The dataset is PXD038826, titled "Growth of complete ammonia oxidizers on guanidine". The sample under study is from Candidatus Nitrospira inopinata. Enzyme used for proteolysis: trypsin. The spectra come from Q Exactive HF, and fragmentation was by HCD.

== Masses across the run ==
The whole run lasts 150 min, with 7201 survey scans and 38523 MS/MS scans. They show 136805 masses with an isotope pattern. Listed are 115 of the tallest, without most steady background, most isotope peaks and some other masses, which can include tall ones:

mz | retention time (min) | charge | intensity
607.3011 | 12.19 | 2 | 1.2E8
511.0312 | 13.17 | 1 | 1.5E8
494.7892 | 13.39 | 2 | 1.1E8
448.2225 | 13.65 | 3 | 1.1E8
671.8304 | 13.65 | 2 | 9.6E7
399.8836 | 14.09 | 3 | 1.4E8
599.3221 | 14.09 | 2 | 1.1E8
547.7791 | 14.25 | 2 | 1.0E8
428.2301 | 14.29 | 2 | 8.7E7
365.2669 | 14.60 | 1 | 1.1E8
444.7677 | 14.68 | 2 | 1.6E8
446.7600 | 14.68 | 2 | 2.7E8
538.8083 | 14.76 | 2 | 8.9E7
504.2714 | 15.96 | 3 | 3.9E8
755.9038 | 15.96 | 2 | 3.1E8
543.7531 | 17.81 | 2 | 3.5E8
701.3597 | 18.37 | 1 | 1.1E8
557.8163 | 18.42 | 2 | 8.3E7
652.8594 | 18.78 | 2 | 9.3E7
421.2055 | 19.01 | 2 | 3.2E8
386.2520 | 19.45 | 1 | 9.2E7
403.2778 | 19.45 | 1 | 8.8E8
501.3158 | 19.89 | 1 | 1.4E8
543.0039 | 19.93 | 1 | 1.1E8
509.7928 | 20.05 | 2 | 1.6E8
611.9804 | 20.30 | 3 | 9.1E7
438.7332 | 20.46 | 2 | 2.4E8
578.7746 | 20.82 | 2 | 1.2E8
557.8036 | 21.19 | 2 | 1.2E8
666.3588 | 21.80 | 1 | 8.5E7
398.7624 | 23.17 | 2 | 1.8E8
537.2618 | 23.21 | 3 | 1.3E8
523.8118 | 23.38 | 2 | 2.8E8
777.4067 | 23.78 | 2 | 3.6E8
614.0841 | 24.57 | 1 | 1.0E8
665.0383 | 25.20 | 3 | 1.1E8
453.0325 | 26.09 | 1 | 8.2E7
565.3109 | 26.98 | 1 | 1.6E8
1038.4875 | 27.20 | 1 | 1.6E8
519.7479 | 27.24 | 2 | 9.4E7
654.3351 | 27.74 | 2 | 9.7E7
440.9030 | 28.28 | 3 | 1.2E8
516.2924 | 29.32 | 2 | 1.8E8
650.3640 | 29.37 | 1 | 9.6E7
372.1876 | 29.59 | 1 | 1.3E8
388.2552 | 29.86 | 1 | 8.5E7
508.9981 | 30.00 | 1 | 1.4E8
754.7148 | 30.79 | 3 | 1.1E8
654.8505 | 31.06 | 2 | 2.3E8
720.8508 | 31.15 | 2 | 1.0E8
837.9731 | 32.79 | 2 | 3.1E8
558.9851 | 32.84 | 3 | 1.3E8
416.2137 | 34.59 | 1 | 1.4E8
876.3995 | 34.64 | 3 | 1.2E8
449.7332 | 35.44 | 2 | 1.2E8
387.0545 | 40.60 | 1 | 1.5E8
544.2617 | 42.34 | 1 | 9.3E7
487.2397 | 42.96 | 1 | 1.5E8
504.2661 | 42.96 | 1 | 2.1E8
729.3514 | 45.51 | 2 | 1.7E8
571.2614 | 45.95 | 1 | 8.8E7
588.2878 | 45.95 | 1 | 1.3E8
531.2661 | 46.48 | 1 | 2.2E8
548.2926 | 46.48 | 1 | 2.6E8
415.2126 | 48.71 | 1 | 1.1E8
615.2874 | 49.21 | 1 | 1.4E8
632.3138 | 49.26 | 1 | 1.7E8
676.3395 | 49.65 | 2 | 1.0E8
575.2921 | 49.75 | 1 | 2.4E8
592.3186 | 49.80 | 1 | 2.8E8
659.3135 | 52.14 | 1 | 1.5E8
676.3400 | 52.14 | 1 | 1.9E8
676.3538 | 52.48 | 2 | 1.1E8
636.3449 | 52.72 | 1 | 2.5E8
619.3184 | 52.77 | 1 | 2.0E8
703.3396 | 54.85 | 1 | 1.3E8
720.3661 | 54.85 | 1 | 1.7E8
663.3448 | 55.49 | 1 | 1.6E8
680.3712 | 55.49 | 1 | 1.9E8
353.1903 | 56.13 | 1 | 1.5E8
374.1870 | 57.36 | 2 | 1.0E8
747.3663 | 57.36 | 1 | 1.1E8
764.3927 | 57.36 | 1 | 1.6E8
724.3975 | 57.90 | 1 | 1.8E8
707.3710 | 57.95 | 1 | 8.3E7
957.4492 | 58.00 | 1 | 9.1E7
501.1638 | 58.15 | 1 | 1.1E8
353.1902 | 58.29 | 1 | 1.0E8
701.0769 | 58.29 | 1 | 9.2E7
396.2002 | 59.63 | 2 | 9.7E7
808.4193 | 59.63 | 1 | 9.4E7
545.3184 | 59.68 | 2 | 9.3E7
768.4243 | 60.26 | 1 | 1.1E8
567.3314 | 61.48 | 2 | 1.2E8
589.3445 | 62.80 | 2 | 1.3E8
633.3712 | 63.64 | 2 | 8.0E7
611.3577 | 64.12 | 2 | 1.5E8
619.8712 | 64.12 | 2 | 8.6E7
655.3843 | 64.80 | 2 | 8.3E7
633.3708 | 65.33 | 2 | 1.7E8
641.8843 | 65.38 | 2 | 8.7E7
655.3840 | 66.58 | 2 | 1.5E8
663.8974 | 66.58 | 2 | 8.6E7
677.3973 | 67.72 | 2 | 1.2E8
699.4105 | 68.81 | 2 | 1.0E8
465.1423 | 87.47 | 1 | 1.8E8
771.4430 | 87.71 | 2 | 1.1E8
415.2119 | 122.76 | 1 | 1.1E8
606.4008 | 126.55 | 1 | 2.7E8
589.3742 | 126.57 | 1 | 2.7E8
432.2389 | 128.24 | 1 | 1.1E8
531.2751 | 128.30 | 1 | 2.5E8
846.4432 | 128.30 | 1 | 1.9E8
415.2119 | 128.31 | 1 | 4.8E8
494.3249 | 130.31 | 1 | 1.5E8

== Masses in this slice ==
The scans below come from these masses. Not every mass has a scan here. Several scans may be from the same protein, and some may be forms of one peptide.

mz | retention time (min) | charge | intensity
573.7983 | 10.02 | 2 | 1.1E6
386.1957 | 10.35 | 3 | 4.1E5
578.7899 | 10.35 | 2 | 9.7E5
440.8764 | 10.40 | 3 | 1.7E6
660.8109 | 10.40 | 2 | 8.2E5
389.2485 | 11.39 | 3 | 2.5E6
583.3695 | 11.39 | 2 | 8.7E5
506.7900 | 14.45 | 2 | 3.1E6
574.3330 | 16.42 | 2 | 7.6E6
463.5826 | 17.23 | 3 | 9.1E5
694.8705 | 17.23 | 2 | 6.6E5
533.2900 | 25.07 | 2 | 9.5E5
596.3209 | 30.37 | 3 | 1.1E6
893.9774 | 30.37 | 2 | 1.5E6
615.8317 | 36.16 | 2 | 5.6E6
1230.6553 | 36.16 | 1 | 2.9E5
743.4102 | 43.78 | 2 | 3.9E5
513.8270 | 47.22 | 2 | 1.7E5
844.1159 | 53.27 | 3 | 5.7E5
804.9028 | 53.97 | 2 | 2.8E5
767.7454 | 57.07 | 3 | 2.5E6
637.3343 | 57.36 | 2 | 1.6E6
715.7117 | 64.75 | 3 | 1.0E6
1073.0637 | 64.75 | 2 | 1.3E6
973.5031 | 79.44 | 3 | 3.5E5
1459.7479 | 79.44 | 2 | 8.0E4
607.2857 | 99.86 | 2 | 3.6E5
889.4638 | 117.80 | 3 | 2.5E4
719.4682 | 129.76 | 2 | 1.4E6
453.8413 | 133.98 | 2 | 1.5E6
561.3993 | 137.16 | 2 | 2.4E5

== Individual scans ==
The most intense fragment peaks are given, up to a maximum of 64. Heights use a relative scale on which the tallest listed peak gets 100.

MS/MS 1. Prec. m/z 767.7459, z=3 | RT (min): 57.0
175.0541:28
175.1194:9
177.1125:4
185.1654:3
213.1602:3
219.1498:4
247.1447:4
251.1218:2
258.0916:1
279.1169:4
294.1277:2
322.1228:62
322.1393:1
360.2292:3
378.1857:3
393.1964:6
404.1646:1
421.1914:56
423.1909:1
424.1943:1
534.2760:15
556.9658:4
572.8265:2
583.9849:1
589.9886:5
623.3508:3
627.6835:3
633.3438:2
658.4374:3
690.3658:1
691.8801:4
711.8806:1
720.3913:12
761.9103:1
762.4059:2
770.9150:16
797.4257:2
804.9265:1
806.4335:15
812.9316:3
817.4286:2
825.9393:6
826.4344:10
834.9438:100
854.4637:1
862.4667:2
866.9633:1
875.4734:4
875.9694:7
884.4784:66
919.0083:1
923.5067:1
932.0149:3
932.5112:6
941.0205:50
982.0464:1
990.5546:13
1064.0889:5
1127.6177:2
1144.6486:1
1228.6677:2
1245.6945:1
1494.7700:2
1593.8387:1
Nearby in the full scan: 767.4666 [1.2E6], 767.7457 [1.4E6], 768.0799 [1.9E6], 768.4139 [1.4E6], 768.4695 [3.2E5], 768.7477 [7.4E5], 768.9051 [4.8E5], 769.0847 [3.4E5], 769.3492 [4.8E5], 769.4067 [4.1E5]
Best hit: [+43.0058]-MFVLVGATGHTGSAAAETLLRR
Est. probability: 90%
Alternatives: n/a
Fragment matches:
- 175.0541: b1
- 175.1194: y1
- 185.1654: int VL-CO
- 213.1602: int VL
- 219.1498: int FV-CO
- 247.1447: int FV
- 294.1277: a2
- 322.1228: b2
- 360.2292: int FVL
- 393.1964: a3
- 421.1914: b3
- 534.2760: b4
- 572.8265: y11++
- 623.3508: y12++
- 627.6835: y19+++
- 633.3438: b5
- 658.4374: y5
- 690.3658: b6
- 691.8801: y13++
- 711.8806: y14-NH3++
- 720.3913: y14++
- 761.9103: y15-H2O++
- 762.4059: y15-NH3++
- 770.9150: y15++
- 797.4257: y16-H2O++
- 806.4335: y16++
- 825.9393: y17-H2O++
- 826.4344: y17-NH3++
- 834.9438: y17++
- 875.4734: y18-H2O++
- 875.9694: y18-NH3++
- 884.4784: y18++
- 932.0149: y19-H2O++
- 932.5112: y19-NH3++
- 941.0205: y19++
- 982.0464: y20-NH3++
- 990.5546: y20++
- 1064.0889: y21++
- 1127.6177: y11-NH3
- 1144.6486: y11
- 1228.6677: y12-NH3
- 1245.6945: y12
- 1593.8387: y16-H2O

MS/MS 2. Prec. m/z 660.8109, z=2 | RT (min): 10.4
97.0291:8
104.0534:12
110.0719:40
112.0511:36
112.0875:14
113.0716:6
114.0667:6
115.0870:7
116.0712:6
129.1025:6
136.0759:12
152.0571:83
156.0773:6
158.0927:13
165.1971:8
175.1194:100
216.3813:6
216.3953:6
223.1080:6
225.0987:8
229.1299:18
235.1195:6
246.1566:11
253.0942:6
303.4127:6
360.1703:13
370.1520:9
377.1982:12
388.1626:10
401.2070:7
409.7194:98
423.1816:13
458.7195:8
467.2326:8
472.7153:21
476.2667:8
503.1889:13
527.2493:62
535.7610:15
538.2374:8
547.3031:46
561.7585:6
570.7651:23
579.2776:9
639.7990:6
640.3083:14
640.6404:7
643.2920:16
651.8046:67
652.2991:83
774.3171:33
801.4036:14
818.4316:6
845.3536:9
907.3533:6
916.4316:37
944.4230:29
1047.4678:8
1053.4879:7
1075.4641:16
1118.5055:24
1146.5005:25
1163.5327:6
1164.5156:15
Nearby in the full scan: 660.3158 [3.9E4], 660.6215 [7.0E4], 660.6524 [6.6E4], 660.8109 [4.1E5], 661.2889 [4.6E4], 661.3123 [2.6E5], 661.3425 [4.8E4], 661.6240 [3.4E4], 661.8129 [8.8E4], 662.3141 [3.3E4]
Best hit: YSHDRDAVMAR
Est. probability: 99%
Alternatives: n/a
Fragment matches:
- 104.0534: imm. M
- 110.0719: imm. H
- 112.0875: imm. R-NH3
- 136.0759: imm. Y
- 158.0927: y1-NH3
- 175.1194: y1
- 223.1080: a2
- 225.0987: int SH
- 229.1299: y2-NH3
- 246.1566: y2
- 253.0942: int HD
- 360.1703: a3
- 370.1520: b3-H2O
- 377.1982: y3
- 388.1626: b3
- 401.2070: y7-NH3++
- 409.7194: y7++
- 423.1816: b7++
- 458.7195: y8-NH3++
- 467.2326: y8++
- 472.7153: b8++
- 476.2667: y4
- 503.1889: b4
- 527.2493: y9-NH3++
- 535.7610: y9++
- 538.2374: b9++
- 547.3031: y5
- 570.7651: y10-NH3++
- 579.2776: y10++
- 651.8046: parent-H2O++
- 652.2991: parent-NH3++
- 774.3171: b6
- 801.4036: y7-NH3
- 818.4316: y7
- 845.3536: b7
- 916.4316: y8-NH3
- 944.4230: b8
- 1047.4678: a9
- 1053.4879: y9-NH3
- 1075.4641: b9
- 1118.5055: a10
- 1146.5005: b10

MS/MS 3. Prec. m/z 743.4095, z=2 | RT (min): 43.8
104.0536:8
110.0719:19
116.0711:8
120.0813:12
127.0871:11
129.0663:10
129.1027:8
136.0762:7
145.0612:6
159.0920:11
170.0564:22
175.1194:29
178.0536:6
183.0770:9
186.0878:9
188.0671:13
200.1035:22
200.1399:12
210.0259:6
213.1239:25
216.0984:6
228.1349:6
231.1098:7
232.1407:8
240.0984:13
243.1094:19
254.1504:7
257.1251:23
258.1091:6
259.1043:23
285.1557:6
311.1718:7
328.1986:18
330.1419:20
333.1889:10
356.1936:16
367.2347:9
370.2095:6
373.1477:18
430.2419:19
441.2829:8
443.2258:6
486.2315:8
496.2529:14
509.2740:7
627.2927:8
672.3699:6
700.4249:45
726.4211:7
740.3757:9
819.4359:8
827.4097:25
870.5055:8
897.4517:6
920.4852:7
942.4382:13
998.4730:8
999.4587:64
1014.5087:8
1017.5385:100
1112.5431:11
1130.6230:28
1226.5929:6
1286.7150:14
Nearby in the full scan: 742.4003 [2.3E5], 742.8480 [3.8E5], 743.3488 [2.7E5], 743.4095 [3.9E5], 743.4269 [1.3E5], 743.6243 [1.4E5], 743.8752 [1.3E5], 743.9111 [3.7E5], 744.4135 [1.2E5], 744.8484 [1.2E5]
Best hit: AQGVLPTFIEPSAR
Est. probability: 99%
Alternatives: n/a
Fragment matches:
- 120.0813: imm. F
- 175.1194: y1
- 183.0770: b2-NH3
- 200.1035: b2
- 240.0984: b3-NH3
- 257.1251: b3
- 285.1557: int QGV
- 328.1986: a4
- 333.1889: y3
- 356.1936: b4
- 367.2347: int GVLP
- 430.2419: y4
- 509.2740: y9++
- 672.3699: y6
- 819.4359: y7
- 920.4852: y8
- 1017.5385: y9
- 1130.6230: y10
- 1286.7150: y12

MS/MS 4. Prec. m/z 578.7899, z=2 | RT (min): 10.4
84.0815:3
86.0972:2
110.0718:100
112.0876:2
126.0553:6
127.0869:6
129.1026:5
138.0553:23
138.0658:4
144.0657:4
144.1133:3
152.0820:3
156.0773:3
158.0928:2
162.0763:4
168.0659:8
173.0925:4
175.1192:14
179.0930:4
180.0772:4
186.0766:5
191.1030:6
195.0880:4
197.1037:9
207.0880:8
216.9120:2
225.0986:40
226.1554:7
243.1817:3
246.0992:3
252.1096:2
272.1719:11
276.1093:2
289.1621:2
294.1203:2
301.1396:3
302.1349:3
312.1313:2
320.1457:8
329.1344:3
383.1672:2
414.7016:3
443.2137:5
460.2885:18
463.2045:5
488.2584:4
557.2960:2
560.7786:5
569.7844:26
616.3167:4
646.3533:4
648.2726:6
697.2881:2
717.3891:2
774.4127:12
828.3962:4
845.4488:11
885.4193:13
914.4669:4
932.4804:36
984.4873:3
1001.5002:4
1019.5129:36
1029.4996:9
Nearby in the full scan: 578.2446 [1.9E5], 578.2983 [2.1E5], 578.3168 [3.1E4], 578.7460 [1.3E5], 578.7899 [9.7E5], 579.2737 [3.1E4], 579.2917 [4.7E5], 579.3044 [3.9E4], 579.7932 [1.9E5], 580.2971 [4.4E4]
Best hit: HSSAGAADTLAR
Est. probability: 99%
Alternatives: n/a
Fragment matches:
- 86.0972: imm. L/I
- 110.0718: imm. H
- 112.0876: imm. R-NH3
- 158.0928: y1-NH3
- 175.1192: y1
- 197.1037: a2
- 207.0880: b2-H2O
- 225.0986: b2
- 294.1203: b3-H2O
- 312.1313: b3
- 383.1672: b4
- 460.2885: y4
- 569.7844: parent-H2O++
- 646.3533: y6
- 697.2881: b8
- 717.3891: y7
- 774.4127: y8
- 845.4488: y9
- 914.4669: y10-H2O
- 932.4804: y10
- 1001.5002: y11-H2O
- 1019.5129: y11

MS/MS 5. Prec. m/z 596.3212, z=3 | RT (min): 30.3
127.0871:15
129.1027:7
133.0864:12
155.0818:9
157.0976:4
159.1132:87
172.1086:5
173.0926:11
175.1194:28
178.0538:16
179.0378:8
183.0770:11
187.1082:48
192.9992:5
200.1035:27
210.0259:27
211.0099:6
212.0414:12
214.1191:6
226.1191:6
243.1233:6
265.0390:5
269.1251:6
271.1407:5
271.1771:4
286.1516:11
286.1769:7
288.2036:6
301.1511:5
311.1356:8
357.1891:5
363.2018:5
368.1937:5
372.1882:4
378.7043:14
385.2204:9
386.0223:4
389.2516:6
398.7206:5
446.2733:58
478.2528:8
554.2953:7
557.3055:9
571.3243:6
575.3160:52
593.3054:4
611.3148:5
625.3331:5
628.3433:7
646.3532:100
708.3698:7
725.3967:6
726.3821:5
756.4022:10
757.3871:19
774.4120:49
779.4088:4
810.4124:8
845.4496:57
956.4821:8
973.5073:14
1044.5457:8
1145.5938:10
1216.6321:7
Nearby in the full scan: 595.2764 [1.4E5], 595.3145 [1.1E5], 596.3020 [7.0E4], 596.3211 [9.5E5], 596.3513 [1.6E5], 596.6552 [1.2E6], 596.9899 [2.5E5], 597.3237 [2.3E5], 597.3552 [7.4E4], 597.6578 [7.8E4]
Best hit: SVVNK[+43.0058]ATAQAQAEGTIR
Est. probability: 90%
Alternatives: n/a
Fragment matches:
- 155.0818: int AT-H2O
- 159.1132: a2
- 172.1086: int AQ-CO
- 173.0926: int AT
- 175.1194: y1
- 187.1082: b2
- 200.1035: int AQ
- 214.1191: int VN
- 271.1407: int AQA
- 271.1771: y2-NH3
- 286.1516: int NK[+43.0058]
- 286.1769: b3
- 288.2036: y2
- 301.1511: int TAQ
- 357.1891: int NK[+43.0058]A
- 363.2018: b7-H2O++
- 372.1882: int ATAQ
- 378.7043: y7-H2O++
- 385.2204: int VNK[+43.0058]
- 389.2516: y3
- 398.7206: b8-H2O++
- 446.2733: y4
- 478.2528: y9-H2O++
- 554.2953: b5-NH3
- 557.3055: y5-H2O
- 571.3243: b5
- 575.3160: y5
- 625.3331: b6-NH3
- 628.3433: y6-H2O
- 646.3532: y6
- 725.3967: b7-H2O
- 726.3821: b7-NH3
- 756.4022: y7-H2O
- 757.3871: y7-NH3
- 774.4120: y7
- 845.4496: y8
- 956.4821: y9-NH3
- 973.5073: y9
- 1044.5457: y10
- 1145.5938: y11
- 1216.6321: y12

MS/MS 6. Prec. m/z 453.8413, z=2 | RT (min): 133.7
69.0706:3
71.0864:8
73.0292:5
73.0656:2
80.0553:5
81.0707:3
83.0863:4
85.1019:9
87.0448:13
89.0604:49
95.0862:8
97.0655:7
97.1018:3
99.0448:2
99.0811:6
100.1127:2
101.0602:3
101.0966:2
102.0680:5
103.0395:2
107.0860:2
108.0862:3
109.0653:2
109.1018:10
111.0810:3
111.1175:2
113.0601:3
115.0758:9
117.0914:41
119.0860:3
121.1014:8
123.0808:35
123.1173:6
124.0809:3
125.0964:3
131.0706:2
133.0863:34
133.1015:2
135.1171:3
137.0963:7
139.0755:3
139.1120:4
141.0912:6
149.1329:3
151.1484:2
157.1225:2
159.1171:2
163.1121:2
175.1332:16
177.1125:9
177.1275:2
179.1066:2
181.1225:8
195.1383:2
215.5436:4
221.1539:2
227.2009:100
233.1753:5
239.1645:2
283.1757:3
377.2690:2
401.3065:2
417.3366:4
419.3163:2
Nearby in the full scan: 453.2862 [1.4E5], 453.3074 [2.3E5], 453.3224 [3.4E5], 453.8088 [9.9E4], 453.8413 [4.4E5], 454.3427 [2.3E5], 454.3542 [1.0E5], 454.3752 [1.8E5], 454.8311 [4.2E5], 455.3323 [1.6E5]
Best hit: unidentified

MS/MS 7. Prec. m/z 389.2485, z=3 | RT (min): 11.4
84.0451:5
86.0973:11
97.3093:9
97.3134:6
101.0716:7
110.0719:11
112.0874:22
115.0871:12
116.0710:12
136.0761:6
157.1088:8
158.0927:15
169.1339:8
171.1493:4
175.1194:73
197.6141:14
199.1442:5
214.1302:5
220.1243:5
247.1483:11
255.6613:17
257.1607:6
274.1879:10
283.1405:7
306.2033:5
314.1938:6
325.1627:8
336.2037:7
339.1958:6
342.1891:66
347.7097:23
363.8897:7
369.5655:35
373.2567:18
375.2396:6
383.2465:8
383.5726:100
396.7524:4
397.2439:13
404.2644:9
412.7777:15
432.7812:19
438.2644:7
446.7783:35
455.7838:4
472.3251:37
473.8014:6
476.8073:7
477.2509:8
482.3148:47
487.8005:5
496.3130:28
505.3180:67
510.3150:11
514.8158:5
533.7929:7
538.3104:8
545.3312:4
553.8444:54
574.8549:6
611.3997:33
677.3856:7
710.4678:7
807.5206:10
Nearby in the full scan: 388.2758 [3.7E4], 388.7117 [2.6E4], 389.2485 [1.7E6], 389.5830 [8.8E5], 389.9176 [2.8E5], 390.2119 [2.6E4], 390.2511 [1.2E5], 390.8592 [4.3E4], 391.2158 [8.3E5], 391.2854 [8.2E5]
Best hit: RGQPVRVVVR
Est. probability: 99%
Alternatives: n/a
Fragment matches:
- 84.0451: imm. Q-NH3
- 101.0716: imm. Q
- 112.0874: imm. R-NH3
- 157.1088: y1-H2O
- 158.0927: y1-NH3
- 171.1493: int VV-CO
- 175.1194: y1
- 199.1442: int VV
- 214.1302: b2
- 220.1243: b4++
- 257.1607: y2-NH3
- 274.1879: y2
- 283.1405: int GQP
- 306.2033: y5-NH3++
- 314.1938: a3
- 325.1627: b3-NH3
- 339.1958: b6-NH3++
- 342.1891: b3
- 347.7097: b6++
- 373.2567: y3
- 383.2465: parent-H2O+++
- 383.5726: parent-NH3+++
- 397.2439: b7++
- 404.2644: y7-NH3++
- 412.7777: y7++
- 438.2644: b8-NH3++
- 446.7783: b8++
- 472.3251: y4
- 476.8073: y8++
- 487.8005: b9-NH3++
- 496.3130: b9++
- 505.3180: y9++
- 510.3150: a5
- 538.3104: b5
- 611.3997: y5-NH3
- 677.3856: b6-NH3
- 710.4678: y6-NH3
- 807.5206: y7-NH3

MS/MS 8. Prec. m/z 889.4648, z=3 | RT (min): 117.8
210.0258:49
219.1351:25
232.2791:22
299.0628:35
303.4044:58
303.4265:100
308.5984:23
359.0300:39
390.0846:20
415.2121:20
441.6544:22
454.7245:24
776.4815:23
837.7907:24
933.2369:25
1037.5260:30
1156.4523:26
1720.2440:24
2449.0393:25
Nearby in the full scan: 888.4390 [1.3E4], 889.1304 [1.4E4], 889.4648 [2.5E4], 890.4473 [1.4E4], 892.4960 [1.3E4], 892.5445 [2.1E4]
Best hit: no reliable match

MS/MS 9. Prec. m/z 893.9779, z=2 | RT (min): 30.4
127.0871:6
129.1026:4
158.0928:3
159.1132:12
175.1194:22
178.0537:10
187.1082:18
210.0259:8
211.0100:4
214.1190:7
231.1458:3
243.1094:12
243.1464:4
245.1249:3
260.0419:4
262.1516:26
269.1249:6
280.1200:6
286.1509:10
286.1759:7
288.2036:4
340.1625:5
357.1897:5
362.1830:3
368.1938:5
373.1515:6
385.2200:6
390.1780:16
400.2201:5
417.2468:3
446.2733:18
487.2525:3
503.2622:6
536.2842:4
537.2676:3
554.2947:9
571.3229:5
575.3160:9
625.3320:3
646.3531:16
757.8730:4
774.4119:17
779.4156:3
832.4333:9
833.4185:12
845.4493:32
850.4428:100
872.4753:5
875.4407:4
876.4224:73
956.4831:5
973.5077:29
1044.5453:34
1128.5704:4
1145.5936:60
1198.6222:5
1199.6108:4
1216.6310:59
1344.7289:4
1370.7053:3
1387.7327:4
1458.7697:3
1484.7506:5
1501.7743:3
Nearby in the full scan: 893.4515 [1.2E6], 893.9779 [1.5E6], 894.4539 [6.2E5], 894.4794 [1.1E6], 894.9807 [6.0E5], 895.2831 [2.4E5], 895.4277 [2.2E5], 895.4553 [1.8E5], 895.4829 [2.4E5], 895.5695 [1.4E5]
Same neutral mass as scan 5, at another charge and at about the same time. The peaks in common include scan 5's y5, y6, y7, y8, y9, y10, y11 and y12.
Best hit: SVVNK[+43.0058]ATAQAQAEGTIR
Est. probability: 90%
Alternatives: n/a
Fragment matches:
- 158.0928: y1-NH3
- 159.1132: a2
- 175.1194: y1
- 187.1082: b2
- 214.1190: int VN
- 243.1464: int K[+43.0058]A
- 286.1509: int NK[+43.0058]
- 286.1759: b3
- 288.2036: y2
- 357.1897: int NK[+43.0058]A
- 385.2200: int VNK[+43.0058]
- 400.2201: b4
- 446.2733: y4
- 487.2525: y9++
- 554.2947: b5-NH3
- 571.3229: b5
- 575.3160: y5
- 625.3320: b6-NH3
- 646.3531: y6
- 774.4119: y7
- 845.4493: y8
- 956.4831: y9-NH3
- 973.5077: y9
- 1044.5453: y10
- 1128.5704: y11-NH3
- 1145.5936: y11
- 1198.6222: y12-H2O
- 1199.6108: y12-NH3
- 1216.6310: y12
- 1370.7053: y13-NH3
- 1387.7327: y13
- 1484.7506: y14-NH3
- 1501.7743: y14

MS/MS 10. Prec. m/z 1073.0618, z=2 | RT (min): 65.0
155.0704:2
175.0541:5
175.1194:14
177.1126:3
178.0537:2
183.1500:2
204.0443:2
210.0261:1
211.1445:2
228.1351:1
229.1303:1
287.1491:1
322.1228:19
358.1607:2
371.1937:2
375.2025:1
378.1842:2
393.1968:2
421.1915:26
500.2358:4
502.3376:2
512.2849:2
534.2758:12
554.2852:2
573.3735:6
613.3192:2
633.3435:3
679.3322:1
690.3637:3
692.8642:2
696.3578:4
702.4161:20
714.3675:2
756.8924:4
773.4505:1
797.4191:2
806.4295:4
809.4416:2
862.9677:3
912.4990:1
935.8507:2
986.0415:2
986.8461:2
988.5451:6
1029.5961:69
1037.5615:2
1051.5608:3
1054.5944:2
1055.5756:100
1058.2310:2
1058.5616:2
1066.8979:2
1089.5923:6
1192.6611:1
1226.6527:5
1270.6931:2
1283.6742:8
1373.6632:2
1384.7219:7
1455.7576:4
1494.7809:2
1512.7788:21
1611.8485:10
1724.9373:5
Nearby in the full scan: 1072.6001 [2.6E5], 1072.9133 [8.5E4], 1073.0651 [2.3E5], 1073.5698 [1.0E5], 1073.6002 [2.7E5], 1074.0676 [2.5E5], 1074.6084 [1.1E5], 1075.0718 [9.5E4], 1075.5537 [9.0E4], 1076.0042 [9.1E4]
Compared with scan 1, the neutral mass is about 156.11 Da lighter. The peaks in common include scan 1's b1, b2, b3, b4, b5, b6 and y1. Moved by the same mass, divided by the ion's charge: that scan's y5 to 502.3376 (y4 here), y11 to 988.5451 (y10 here), y12 to 1089.5923 (y11 here), y15++ to 692.8642 (y14++ here), y17++ to 756.8924 (y16++ here).
Best hit: [+43.0058]-MFVLVGATGHTGSAAAETLLR
Est. probability: 85%
Alternatives: n/a
Fragment matches:
- 175.0541: b1
- 175.1194: y1
- 228.1351: int VGA
- 322.1228: b2
- 393.1968: a3
- 421.1915: b3
- 502.3376: y4
- 534.2758: b4
- 633.3435: b5
- 690.3637: b6
- 692.8642: y14++
- 702.4161: y6
- 756.8924: y16++
- 773.4505: y7
- 797.4191: y17-H2O++
- 806.4295: y17++
- 862.9677: y18++
- 912.4990: y19++
- 986.0415: y20++
- 988.5451: y10
- 1089.5923: y11
- 1226.6527: y12
- 1283.6742: y13
- 1384.7219: y14
- 1455.7576: y15
- 1494.7809: y16-H2O
- 1512.7788: y16
- 1611.8485: y17
- 1724.9373: y18

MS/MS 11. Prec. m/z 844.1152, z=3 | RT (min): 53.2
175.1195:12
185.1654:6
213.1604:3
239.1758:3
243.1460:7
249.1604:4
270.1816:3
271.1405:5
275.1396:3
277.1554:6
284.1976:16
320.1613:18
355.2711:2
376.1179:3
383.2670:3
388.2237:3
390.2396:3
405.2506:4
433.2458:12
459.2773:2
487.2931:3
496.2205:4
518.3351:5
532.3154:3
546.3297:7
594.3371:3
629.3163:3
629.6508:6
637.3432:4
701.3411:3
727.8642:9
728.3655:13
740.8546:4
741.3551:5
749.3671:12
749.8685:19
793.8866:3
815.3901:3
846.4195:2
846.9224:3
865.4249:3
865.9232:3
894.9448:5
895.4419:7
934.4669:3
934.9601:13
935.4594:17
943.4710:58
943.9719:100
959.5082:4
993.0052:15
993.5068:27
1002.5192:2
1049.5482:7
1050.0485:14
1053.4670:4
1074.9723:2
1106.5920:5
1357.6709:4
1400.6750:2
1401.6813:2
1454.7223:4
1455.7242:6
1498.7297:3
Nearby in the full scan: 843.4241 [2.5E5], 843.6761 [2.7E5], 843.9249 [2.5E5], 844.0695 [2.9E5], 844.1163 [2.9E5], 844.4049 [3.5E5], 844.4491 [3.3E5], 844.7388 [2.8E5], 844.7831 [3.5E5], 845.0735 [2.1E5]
Best hit: GVYLLVPPNYQAQAWLEEQRR
Est. probability: 90%
Alternatives: n/a
Fragment matches:
- 175.1195: y1
- 271.1405: int AQA
- 320.1613: b3
- 390.2396: int YLL
- 405.2506: a4
- 433.2458: b4
- 459.2773: y3
- 518.3351: a5
- 546.3297: b5
- 846.4195: y13++
- 846.9224: y13++ isotope
- 894.9448: y14++
- 895.4419: y14++ isotope
- 934.4669: y15-H2O++
- 934.9601: y15-NH3++
- 935.4594: y15-NH3++ isotope
- 943.4710: y15++
- 943.9719: y15++ isotope
- 993.0052: y16++
- 993.5068: y16++ isotope
- 1049.5482: y17++
- 1050.0485: y17++ isotope

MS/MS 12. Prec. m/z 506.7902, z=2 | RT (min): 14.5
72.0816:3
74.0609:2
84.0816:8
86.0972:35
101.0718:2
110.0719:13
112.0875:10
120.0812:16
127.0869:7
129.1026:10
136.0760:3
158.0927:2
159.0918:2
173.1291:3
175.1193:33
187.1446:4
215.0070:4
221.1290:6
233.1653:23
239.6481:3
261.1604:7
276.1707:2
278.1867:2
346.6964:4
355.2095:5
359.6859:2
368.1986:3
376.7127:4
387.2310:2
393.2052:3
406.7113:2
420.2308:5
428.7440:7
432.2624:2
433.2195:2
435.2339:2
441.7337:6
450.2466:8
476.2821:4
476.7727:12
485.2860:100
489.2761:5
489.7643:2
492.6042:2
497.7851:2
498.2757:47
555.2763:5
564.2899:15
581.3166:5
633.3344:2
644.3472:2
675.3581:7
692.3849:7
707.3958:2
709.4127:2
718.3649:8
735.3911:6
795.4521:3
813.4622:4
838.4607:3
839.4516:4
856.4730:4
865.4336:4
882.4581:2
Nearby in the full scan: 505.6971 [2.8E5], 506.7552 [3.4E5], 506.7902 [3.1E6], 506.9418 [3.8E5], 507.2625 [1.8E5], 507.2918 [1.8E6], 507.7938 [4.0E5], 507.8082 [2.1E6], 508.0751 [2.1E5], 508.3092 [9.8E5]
Best hit: [+43.0058]-LFKSYRR
Est. probability: 55%
Alternatives: LFK[+43.0058]SYRR (35%)
Fragment matches (first sequence):
- 84.0816: imm. K-NH3
- 86.0972: imm. L/I
- 112.0875: imm. R-NH3
- 120.0812: imm. F
- 129.1026: a1
- 136.0760: imm. Y
- 158.0927: y1-NH3
- 175.1193: y1
- 276.1707: a2
- 346.6964: y5-NH3++
- 355.2095: y5++
- 420.2308: y6-NH3++
- 428.7440: y6++
- 432.2624: b3
- 497.7851: parent-H2O++
- 498.2757: parent-NH3++
- 564.2899: y4-NH3
- 581.3166: y4
- 692.3849: y5-NH3
- 709.4127: y5
- 838.4607: b6
- 839.4516: y6-NH3
- 856.4730: y6

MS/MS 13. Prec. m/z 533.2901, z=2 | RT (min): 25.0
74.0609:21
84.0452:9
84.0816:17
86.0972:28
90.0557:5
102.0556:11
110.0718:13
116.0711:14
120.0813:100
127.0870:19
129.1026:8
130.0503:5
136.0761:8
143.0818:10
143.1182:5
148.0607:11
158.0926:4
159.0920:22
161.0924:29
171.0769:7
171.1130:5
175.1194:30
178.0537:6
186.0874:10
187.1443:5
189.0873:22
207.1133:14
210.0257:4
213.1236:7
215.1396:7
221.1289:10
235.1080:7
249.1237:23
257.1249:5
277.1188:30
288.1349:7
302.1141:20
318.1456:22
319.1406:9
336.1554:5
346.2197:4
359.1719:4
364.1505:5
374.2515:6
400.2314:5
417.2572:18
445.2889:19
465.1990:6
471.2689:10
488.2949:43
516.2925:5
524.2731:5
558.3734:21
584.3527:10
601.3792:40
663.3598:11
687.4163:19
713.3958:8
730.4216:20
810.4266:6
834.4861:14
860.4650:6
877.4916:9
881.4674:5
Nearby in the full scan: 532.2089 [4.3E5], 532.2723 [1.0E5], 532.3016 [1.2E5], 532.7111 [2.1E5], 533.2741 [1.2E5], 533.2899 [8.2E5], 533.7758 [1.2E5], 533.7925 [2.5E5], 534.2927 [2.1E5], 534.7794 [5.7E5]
Best hit: TSFELAAK[+43.0058]R
Est. probability: 90%
Alternatives: n/a
Fragment matches:
- 74.0609: a1
- 84.0452: imm. E-H2O
- 86.0972: imm. L/I
- 102.0556: imm. E
- 120.0813: imm. F
- 143.0818: int AA
- 158.0926: y1-NH3
- 161.0924: a2
- 171.0769: b2-H2O
- 175.1194: y1
- 189.0873: b2
- 207.1133: int SF-CO
- 235.1080: int SF
- 249.1237: int FE-CO
- 277.1188: int FE
- 318.1456: b3-H2O
- 336.1554: b3
- 346.2197: y2
- 364.1505: int SFE
- 400.2314: y3-NH3
- 417.2572: y3
- 465.1990: b4
- 471.2689: y4-NH3
- 488.2949: y4
- 584.3527: y5-NH3
- 601.3792: y5
- 713.3958: y6-NH3
- 730.4216: y6
- 860.4650: y7-NH3
- 877.4916: y7

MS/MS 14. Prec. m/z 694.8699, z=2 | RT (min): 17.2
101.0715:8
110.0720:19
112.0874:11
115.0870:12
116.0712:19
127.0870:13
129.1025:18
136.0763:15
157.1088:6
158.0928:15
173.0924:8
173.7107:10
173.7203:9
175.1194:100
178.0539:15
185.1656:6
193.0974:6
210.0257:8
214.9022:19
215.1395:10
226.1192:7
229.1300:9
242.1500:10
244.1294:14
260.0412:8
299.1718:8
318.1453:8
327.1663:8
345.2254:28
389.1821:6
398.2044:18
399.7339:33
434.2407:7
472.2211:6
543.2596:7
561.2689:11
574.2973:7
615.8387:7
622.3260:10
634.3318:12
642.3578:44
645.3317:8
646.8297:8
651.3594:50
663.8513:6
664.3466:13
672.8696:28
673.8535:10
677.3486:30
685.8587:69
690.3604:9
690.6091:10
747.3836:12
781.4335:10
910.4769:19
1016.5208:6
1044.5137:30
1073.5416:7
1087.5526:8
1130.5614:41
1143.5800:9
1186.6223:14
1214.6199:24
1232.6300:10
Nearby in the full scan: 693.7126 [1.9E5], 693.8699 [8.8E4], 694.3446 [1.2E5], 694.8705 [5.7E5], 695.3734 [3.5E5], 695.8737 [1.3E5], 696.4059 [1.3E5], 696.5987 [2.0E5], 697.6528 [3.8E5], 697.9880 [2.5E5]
Best hit: GAIGYERPAEVAR
Est. probability: 99%
Alternatives: n/a
Fragment matches:
- 101.0715: a2
- 112.0874: imm. R-NH3
- 136.0763: imm. Y
- 157.1088: y1-H2O
- 158.0928: y1-NH3
- 175.1194: y1
- 229.1300: y2-NH3
- 242.1500: b3
- 299.1718: b4
- 345.2254: y3
- 399.7339: y7++
- 574.2973: y10++
- 622.3260: y11-NH3++
- 642.3578: y6
- 685.8587: parent-H2O++
- 747.3836: b7
- 781.4335: y7-NH3
- 910.4769: y8-NH3
- 1016.5208: a10
- 1044.5137: b10
- 1073.5416: y9-NH3
- 1130.5614: y10-NH3
- 1143.5800: b11
- 1186.6223: a12
- 1214.6199: b12

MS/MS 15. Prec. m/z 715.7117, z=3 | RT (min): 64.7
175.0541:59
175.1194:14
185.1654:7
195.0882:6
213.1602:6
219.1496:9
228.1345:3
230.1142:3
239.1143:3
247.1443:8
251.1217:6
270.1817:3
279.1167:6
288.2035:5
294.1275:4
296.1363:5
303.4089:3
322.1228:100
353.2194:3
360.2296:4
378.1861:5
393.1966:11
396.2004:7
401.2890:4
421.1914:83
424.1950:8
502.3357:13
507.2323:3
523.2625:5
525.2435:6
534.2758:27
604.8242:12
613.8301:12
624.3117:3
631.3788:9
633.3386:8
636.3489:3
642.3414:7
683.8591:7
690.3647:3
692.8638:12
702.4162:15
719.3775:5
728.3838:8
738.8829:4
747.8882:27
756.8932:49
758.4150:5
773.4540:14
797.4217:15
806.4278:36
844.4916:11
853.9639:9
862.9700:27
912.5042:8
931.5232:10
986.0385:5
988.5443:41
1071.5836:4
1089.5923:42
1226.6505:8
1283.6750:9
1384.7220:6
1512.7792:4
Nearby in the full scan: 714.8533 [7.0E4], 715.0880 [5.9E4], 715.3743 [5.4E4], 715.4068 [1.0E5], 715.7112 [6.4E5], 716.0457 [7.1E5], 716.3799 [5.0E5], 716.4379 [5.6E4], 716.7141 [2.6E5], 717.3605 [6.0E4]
Same neutral mass as scan 10, at another charge and at about the same time. The peaks in common include scan 10's y14, y14++, y16, y16++, y17++, y18++, y19++ and y20++.
Best hit: [+43.0058]-MFVLVGATGHTGSAAAETLLR
Est. probability: 90%
Alternatives: n/a
Fragment matches:
- 175.0541: b1
- 175.1194: y1
- 185.1654: int VL-CO
- 195.0882: int GH
- 213.1602: int VL
- 219.1496: int FV-CO
- 228.1345: int VGA
- 230.1142: int GAT
- 239.1143: int HT
- 247.1443: int FV
- 270.1817: int LVG
- 288.2035: y2
- 294.1275: a2
- 296.1363: int TGH
- 322.1228: b2
- 360.2296: int FVL
- 393.1966: a3
- 401.2890: y3
- 421.1914: b3
- 502.3357: y4
- 534.2758: b4
- 604.8242: y12-H2O++
- 613.8301: y12++
- 631.3788: y5
- 633.3386: b5
- 642.3414: y13++
- 683.8591: y14-H2O++
- 690.3647: b6
- 692.8638: y14++
- 702.4162: y6
- 719.3775: y15-H2O++
- 728.3838: y15++
- 747.8882: y16-H2O++
- 756.8932: y16++
- 773.4540: y7
- 797.4217: y17-H2O++
- 806.4278: y17++
- 844.4916: y8
- 853.9639: y18-H2O++
- 862.9700: y18++
- 912.5042: y19++
- 931.5232: y9
- 986.0385: y20++
- 988.5443: y10
- 1071.5836: y11-H2O
- 1089.5923: y11
- 1226.6505: y12
- 1283.6750: y13
- 1384.7220: y14
- 1512.7792: y16

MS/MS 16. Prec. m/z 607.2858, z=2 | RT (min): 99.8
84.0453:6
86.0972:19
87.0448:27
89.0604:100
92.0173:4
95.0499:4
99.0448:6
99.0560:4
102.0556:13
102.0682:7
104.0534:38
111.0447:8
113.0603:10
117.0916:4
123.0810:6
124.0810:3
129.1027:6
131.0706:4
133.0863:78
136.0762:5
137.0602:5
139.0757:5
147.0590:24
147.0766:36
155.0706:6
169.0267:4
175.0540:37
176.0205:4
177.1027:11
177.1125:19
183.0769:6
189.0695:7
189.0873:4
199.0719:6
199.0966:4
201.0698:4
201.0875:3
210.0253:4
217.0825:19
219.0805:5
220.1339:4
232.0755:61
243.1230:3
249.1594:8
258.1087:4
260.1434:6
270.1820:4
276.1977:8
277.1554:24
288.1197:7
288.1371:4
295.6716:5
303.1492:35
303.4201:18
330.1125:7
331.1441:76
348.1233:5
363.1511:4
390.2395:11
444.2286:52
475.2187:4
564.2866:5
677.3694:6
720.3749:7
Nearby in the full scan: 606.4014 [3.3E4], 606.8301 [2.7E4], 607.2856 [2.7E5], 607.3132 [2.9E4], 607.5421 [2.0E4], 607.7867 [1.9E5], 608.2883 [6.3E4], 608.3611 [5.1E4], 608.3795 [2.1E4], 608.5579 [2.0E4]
Best hit: [+43.0058]-MGVLYLMSEAG
Est. probability: 90%
Alternatives: n/a
Fragment matches:
- 84.0453: imm. E-H2O
- 86.0972: imm. L/I
- 102.0556: imm. E
- 104.0534: imm. M
- 136.0762: imm. Y
- 147.0590: a1
- 147.0766: y2
- 175.0540: b1
- 183.0769: int EA-H2O
- 189.0873: int SE-CO
- 199.0719: int SE-H2O
- 201.0698: int MS-H2O
- 201.0875: int EA
- 217.0825: int SE
- 219.0805: int MS
- 232.0755: b2
- 249.1594: int LY-CO
- 258.1087: y3-H2O
- 270.1820: int GVL
- 277.1554: int LY
- 288.1197: int SEA
- 303.1492: a3
- 330.1125: int MSE-H2O
- 331.1441: b3
- 348.1233: int MSE
- 363.1511: y4
- 390.2395: int LYL
- 444.2286: b4
- 720.3749: b6

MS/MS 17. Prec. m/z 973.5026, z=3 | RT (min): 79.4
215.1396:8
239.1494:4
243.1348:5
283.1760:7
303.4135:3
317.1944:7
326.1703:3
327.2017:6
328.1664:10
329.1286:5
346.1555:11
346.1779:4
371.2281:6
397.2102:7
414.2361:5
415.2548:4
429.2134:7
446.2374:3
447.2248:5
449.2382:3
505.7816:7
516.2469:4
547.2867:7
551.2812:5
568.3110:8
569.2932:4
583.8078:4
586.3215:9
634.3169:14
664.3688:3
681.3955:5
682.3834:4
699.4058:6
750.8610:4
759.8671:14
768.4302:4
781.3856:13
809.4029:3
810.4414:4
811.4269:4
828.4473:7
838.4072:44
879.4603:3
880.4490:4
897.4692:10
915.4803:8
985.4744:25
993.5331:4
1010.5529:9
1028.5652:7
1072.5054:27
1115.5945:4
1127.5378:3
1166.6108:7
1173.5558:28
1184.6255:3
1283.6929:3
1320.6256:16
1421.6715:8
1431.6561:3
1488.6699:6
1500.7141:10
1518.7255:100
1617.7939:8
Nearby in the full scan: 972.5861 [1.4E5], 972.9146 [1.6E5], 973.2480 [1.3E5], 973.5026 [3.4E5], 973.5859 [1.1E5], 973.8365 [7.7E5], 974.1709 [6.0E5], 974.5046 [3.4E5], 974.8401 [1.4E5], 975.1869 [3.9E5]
Best hit: EITAK[+43.0058]LESLSSVVPTFTSFGFSTEAAR
Est. probability: 90%
Alternatives: n/a
Fragment matches:
- 215.1396: a2
- 243.1348: b2
- 317.1944: y3
- 326.1703: b3-H2O
- 328.1664: int PTF-H2O
- 346.1779: int PTF
- 397.2102: b4-H2O
- 414.2361: int K[+43.0058]LE
- 429.2134: y4-NH3
- 446.2374: y4
- 447.2248: int PTFT
- 449.2382: b8-H2O++
- 505.7816: b9-H2O++
- 547.2867: y5
- 568.3110: b5-H2O
- 569.2932: b5-NH3
- 586.3215: b5
- 634.3169: y6
- 681.3955: b6-H2O
- 682.3834: b6-NH3
- 699.4058: b6
- 750.8610: y14-H2O++
- 759.8671: y14++
- 781.3856: y7
- 809.4029: y15++
- 810.4414: b7-H2O
- 811.4269: b7-NH3
- 828.4473: b7
- 838.4072: y8
- 897.4692: b8-H2O
- 915.4803: b8
- 985.4744: y9
- 1010.5529: b9-H2O
- 1028.5652: b9
- 1072.5054: y10
- 1115.5945: b10
- 1173.5558: y11
- 1184.6255: b11-H2O
- 1283.6929: b12-H2O
- 1320.6256: y12
- 1421.6715: y13
- 1500.7141: y14-H2O
- 1518.7255: y14
- 1617.7939: y15

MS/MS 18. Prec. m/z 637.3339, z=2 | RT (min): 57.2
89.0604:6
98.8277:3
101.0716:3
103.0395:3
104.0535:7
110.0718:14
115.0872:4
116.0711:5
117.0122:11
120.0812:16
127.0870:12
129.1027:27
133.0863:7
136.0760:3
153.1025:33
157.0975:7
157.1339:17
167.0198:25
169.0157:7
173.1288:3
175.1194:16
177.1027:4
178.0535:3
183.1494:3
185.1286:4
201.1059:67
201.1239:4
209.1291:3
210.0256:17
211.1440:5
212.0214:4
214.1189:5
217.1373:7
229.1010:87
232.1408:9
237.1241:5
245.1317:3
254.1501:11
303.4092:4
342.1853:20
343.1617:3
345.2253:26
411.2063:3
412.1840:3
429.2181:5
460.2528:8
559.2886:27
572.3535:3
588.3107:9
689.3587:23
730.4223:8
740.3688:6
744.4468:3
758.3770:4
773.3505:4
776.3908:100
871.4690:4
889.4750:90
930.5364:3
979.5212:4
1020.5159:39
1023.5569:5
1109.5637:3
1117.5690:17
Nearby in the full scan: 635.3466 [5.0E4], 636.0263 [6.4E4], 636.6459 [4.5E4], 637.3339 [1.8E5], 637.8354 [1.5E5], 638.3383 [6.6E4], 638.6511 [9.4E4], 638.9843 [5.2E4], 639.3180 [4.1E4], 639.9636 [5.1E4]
Best hit: [+43.0058]-IPMISTQDIGR
Est. probability: 80%
Alternatives: n/a
Fragment matches:
- 101.0716: imm. Q
- 104.0535: imm. M
- 129.1027: a1
- 157.0975: b1
- 173.1288: int IS-CO
- 175.1194: y1
- 201.1059: int PM-CO
- 201.1239: int IS
- 217.1373: int MI-CO
- 229.1010: int PM
- 232.1408: y2
- 245.1317: int MI
- 254.1501: b2
- 342.1853: int PMI
- 345.2253: y3
- 429.2181: int PMIS
- 460.2528: y4
- 559.2886: y10++
- 588.3107: y5
- 689.3587: y6
- 758.3770: y7-H2O
- 776.3908: y7
- 871.4690: y8-H2O
- 889.4750: y8
- 1020.5159: y9
- 1117.5690: y10

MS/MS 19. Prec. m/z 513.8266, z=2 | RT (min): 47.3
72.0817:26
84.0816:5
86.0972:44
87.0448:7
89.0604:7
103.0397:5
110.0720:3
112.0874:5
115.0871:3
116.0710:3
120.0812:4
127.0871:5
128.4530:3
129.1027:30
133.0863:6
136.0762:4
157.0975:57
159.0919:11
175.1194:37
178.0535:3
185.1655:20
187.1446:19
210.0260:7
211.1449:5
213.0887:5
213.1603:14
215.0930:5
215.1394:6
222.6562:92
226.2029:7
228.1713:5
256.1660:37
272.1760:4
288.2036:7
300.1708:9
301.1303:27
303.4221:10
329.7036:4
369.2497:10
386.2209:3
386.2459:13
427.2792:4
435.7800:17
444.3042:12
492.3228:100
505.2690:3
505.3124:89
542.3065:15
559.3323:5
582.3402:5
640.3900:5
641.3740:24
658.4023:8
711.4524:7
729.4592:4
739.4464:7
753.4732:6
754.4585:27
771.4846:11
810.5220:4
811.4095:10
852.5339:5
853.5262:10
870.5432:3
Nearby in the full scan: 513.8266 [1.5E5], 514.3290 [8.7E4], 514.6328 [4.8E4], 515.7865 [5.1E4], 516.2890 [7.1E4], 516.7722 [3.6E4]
Best hit: [+43.0058]-LVLVDRLR
Est. probability: 90%
Alternatives: n/a
Fragment matches:
- 72.0817: imm. V
- 86.0972: imm. L/I
- 112.0874: imm. R-NH3
- 129.1027: a1
- 157.0975: b1
- 175.1194: y1
- 185.1655: int VL-CO
- 213.1603: int VL
- 228.1713: a2
- 256.1660: b2
- 288.2036: y2
- 329.7036: y5++
- 369.2497: b3
- 386.2459: y6++
- 427.2792: y3-NH3
- 435.7800: y7++
- 444.3042: y3
- 505.3124: parent-NH3++
- 542.3065: y4-NH3
- 559.3323: y4
- 640.3900: y5-H2O
- 641.3740: y5-NH3
- 658.4023: y5
- 711.4524: a6
- 739.4464: b6
- 753.4732: y6-H2O
- 754.4585: y6-NH3
- 771.4846: y6
- 852.5339: b7
- 853.5262: y7-NH3

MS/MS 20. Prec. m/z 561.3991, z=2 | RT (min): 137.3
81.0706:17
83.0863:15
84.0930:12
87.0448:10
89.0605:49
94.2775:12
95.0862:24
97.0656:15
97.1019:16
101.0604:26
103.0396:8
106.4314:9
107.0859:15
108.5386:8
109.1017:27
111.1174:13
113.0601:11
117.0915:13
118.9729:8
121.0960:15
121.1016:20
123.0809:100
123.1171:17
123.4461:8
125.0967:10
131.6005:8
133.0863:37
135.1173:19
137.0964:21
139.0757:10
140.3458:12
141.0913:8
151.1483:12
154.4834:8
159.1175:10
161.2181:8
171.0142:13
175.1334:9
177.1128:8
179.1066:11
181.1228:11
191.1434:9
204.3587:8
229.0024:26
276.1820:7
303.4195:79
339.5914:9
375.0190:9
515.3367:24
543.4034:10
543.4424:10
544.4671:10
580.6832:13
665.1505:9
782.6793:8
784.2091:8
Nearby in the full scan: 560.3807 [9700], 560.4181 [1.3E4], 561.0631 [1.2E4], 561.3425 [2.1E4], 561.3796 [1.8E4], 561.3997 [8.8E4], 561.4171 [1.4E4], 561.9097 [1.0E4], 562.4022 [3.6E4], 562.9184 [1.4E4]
Best hit: not identified

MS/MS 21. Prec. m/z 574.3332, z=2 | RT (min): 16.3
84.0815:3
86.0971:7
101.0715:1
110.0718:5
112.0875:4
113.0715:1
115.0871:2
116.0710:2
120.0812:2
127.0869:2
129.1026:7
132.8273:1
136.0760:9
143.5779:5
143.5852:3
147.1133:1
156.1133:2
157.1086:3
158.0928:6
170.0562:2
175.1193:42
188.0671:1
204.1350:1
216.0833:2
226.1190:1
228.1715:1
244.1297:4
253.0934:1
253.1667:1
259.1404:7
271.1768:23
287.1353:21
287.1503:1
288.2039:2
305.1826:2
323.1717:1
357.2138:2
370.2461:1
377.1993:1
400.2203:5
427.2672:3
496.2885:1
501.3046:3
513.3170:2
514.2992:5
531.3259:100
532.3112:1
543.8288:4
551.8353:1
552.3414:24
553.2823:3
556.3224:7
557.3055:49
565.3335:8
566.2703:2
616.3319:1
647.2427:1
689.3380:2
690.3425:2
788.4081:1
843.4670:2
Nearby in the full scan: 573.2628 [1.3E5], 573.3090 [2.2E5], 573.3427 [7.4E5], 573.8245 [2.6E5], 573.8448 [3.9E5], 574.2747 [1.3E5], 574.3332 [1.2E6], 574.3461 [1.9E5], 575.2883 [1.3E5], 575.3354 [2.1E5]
Best hit: FREQVQLAR picked at isotope +1
Est. probability: 30%
Alternatives: n/a
Fragment matches:
- 86.0971: imm. L/I
- 101.0715: imm. Q
- 112.0875: imm. R-NH3
- 120.0812: imm. F
- 157.1086: y1-H2O
- 158.0928: y1-NH3
- 175.1193: y1
- 287.1503: b2-NH3
- 788.4081: b6
- 843.4670: y7

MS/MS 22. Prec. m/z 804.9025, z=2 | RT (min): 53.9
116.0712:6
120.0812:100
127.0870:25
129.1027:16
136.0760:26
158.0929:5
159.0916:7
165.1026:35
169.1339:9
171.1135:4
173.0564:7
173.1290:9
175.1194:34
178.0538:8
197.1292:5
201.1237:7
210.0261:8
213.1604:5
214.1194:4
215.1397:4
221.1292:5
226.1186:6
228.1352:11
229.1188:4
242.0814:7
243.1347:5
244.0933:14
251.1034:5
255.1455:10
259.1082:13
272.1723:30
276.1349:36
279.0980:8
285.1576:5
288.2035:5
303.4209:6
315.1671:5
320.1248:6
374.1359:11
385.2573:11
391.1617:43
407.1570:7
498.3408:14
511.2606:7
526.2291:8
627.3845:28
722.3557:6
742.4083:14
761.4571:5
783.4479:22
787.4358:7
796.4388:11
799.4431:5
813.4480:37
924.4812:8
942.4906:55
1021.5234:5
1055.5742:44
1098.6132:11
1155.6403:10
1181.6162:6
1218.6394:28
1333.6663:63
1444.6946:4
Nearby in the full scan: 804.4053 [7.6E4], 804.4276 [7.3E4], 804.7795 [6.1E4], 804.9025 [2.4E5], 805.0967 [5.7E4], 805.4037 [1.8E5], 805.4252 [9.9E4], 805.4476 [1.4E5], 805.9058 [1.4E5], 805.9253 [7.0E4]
Best hit: FQDYLEADELLPR
Est. probability: 99%
Alternatives: n/a
Fragment matches:
- 120.0812: imm. F
- 136.0760: imm. Y
- 158.0929: y1-NH3
- 175.1194: y1
- 215.1397: int LE-CO
- 243.1347: int LE
- 244.0933: int QD
- 251.1034: int DY-CO
- 255.1455: y2-NH3
- 259.1082: b2-NH3
- 272.1723: y2
- 276.1349: b2
- 279.0980: int DY
- 374.1359: b3-NH3
- 385.2573: y3
- 391.1617: b3
- 407.1570: int QDY
- 498.3408: y4
- 627.3845: y5
- 722.3557: y12-H2O++
- 742.4083: y6
- 813.4480: y7
- 924.4812: y8-H2O
- 942.4906: y8
- 1055.5742: y9
- 1218.6394: y10
- 1333.6663: y11
- 1444.6946: y12-NH3

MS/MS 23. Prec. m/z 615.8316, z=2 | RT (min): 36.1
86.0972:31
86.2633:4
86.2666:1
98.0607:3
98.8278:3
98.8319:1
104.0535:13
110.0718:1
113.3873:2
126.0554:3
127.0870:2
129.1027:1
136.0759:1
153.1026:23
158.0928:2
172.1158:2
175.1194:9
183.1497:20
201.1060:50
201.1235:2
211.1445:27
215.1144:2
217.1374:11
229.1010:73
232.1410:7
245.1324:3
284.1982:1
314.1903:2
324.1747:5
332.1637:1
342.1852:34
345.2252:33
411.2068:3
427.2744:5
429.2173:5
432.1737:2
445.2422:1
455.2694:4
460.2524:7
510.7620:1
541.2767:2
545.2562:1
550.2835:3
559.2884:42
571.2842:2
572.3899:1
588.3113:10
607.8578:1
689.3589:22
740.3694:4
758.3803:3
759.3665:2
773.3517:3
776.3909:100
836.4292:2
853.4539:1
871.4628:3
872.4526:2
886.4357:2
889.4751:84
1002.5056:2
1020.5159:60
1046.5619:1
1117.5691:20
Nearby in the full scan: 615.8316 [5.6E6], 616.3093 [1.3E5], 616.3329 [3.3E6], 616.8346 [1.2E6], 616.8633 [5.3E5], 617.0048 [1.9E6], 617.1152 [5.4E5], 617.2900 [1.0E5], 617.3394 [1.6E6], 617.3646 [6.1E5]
Best hit: IPMISTQDIGR
Est. probability: 99%
Alternatives: n/a
Fragment matches:
- 86.0972: imm. L/I
- 104.0535: imm. M
- 158.0928: y1-NH3
- 175.1194: y1
- 183.1497: a2
- 201.1060: int PM-CO
- 201.1235: int IS
- 211.1445: b2
- 215.1144: y2-NH3
- 217.1374: int MI-CO
- 229.1010: int PM
- 232.1410: y2
- 245.1324: int MI
- 314.1903: a3
- 324.1747: b3-H2O
- 332.1637: int MIS
- 342.1852: b3
- 345.2252: y3
- 427.2744: a4
- 429.2173: int PMIS
- 432.1737: int STQD
- 445.2422: y8++
- 455.2694: b4
- 460.2524: y4
- 510.7620: y9++
- 550.2835: y10-H2O++
- 559.2884: y10++
- 571.2842: y5-NH3
- 588.3113: y5
- 689.3589: y6
- 758.3803: y7-H2O
- 759.3665: y7-NH3
- 776.3909: y7
- 871.4628: y8-H2O
- 872.4526: y8-NH3
- 886.4357: b8
- 889.4751: y8
- 1002.5056: y9-H2O
- 1020.5159: y9
- 1117.5691: y10

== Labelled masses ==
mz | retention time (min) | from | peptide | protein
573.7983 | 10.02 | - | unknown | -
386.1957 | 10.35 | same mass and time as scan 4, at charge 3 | HSSAGAADTLAR | pyrB
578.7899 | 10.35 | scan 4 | HSSAGAADTLAR | pyrB
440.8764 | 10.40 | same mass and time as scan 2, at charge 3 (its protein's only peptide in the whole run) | YSHDRDAVMAR | yabD (rests on one peptide)
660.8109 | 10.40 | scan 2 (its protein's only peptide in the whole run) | YSHDRDAVMAR | yabD (rests on one peptide)
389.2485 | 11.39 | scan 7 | RGQPVRVVVR | NmrA-like domain-containing protein (A0A0S4KPC9)
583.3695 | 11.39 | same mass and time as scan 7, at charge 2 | RGQPVRVVVR | NmrA-like domain-containing protein (A0A0S4KPC9)
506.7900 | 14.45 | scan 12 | [+43.0058]-LFKSYRR (site uncertain) | hldD
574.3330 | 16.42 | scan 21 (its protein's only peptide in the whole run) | FREQVQLAR picked at isotope +1 (only a guess) | yabD, if the peptide is right (rests on one peptide)
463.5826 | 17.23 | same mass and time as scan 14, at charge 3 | GAIGYERPAEVAR | NmrA-like domain-containing protein (A0A0S4KPC9)
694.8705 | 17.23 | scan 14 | GAIGYERPAEVAR | NmrA-like domain-containing protein (A0A0S4KPC9)
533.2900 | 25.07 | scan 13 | TSFELAAK[+43.0058]R | pyrB
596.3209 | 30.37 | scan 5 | SVVNK[+43.0058]ATAQAQAEGTIR | hldD
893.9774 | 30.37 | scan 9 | SVVNK[+43.0058]ATAQAQAEGTIR | hldD
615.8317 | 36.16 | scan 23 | IPMISTQDIGR | NmrA-like domain-containing protein (A0A0S4KPC9)
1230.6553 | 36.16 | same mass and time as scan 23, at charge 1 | IPMISTQDIGR | NmrA-like domain-containing protein (A0A0S4KPC9)
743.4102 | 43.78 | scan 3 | AQGVLPTFIEPSAR | NmrA-like domain-containing protein (A0A0S4KPC9)
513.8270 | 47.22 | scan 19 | [+43.0058]-LVLVDRLR | hldD
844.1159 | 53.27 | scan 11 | GVYLLVPPNYQAQAWLEEQRR | NmrA-like domain-containing protein (A0A0S4KPC9)
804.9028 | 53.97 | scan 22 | FQDYLEADELLPR | hldD
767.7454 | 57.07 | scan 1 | [+43.0058]-MFVLVGATGHTGSAAAETLLRR | NmrA-like domain-containing protein (A0A0S4KPC9)
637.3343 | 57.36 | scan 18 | [+43.0058]-IPMISTQDIGR (uncertain) | NmrA-like domain-containing protein (A0A0S4KPC9), if the peptide is right
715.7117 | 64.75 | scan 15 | [+43.0058]-MFVLVGATGHTGSAAAETLLR | NmrA-like domain-containing protein (A0A0S4KPC9)
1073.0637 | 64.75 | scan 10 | [+43.0058]-MFVLVGATGHTGSAAAETLLR | NmrA-like domain-containing protein (A0A0S4KPC9)
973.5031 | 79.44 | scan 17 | EITAK[+43.0058]LESLSSVVPTFTSFGFSTEAAR | NmrA-like domain-containing protein (A0A0S4KPC9)
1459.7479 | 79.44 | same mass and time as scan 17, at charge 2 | EITAK[+43.0058]LESLSSVVPTFTSFGFSTEAAR | NmrA-like domain-containing protein (A0A0S4KPC9)
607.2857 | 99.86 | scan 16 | [+43.0058]-MGVLYLMSEAG | pyrB
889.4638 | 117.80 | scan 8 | unknown | -
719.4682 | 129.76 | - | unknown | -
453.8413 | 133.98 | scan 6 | unknown | -
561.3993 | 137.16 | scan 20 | unknown | -

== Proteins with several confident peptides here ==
- Scans 1, 3, 7, 10, 11, 14, 15, 17 and 23: 8 peptides of NmrA-like domain-containing protein (NITINOP_0176, A0A0S4KPC9, Candidatus Nitrospira). These scans cover residues 1-31, 66-86, 158-182, 222-248 and 260-272 of its 285 residues. Scan 18 may belong here too.
- Scans 4, 13 and 16: 3 peptides of Aspartate carbamoyltransferase (pyrB, A0A0S4KWV7, Candidatus Nitrospira). These scans cover residues 61-69, 109-120 and 296-306 of its 306 residues.
- Scans 5, 9, 12, 19 and 22: 4 peptides of ADP-L-glycero-D-manno-heptose-6-epimerase (hldD, A0A0S4KLQ1, Candidatus Nitrospira). These scans cover residues 35-42, 55-67 and 191-214 of its 338 residues.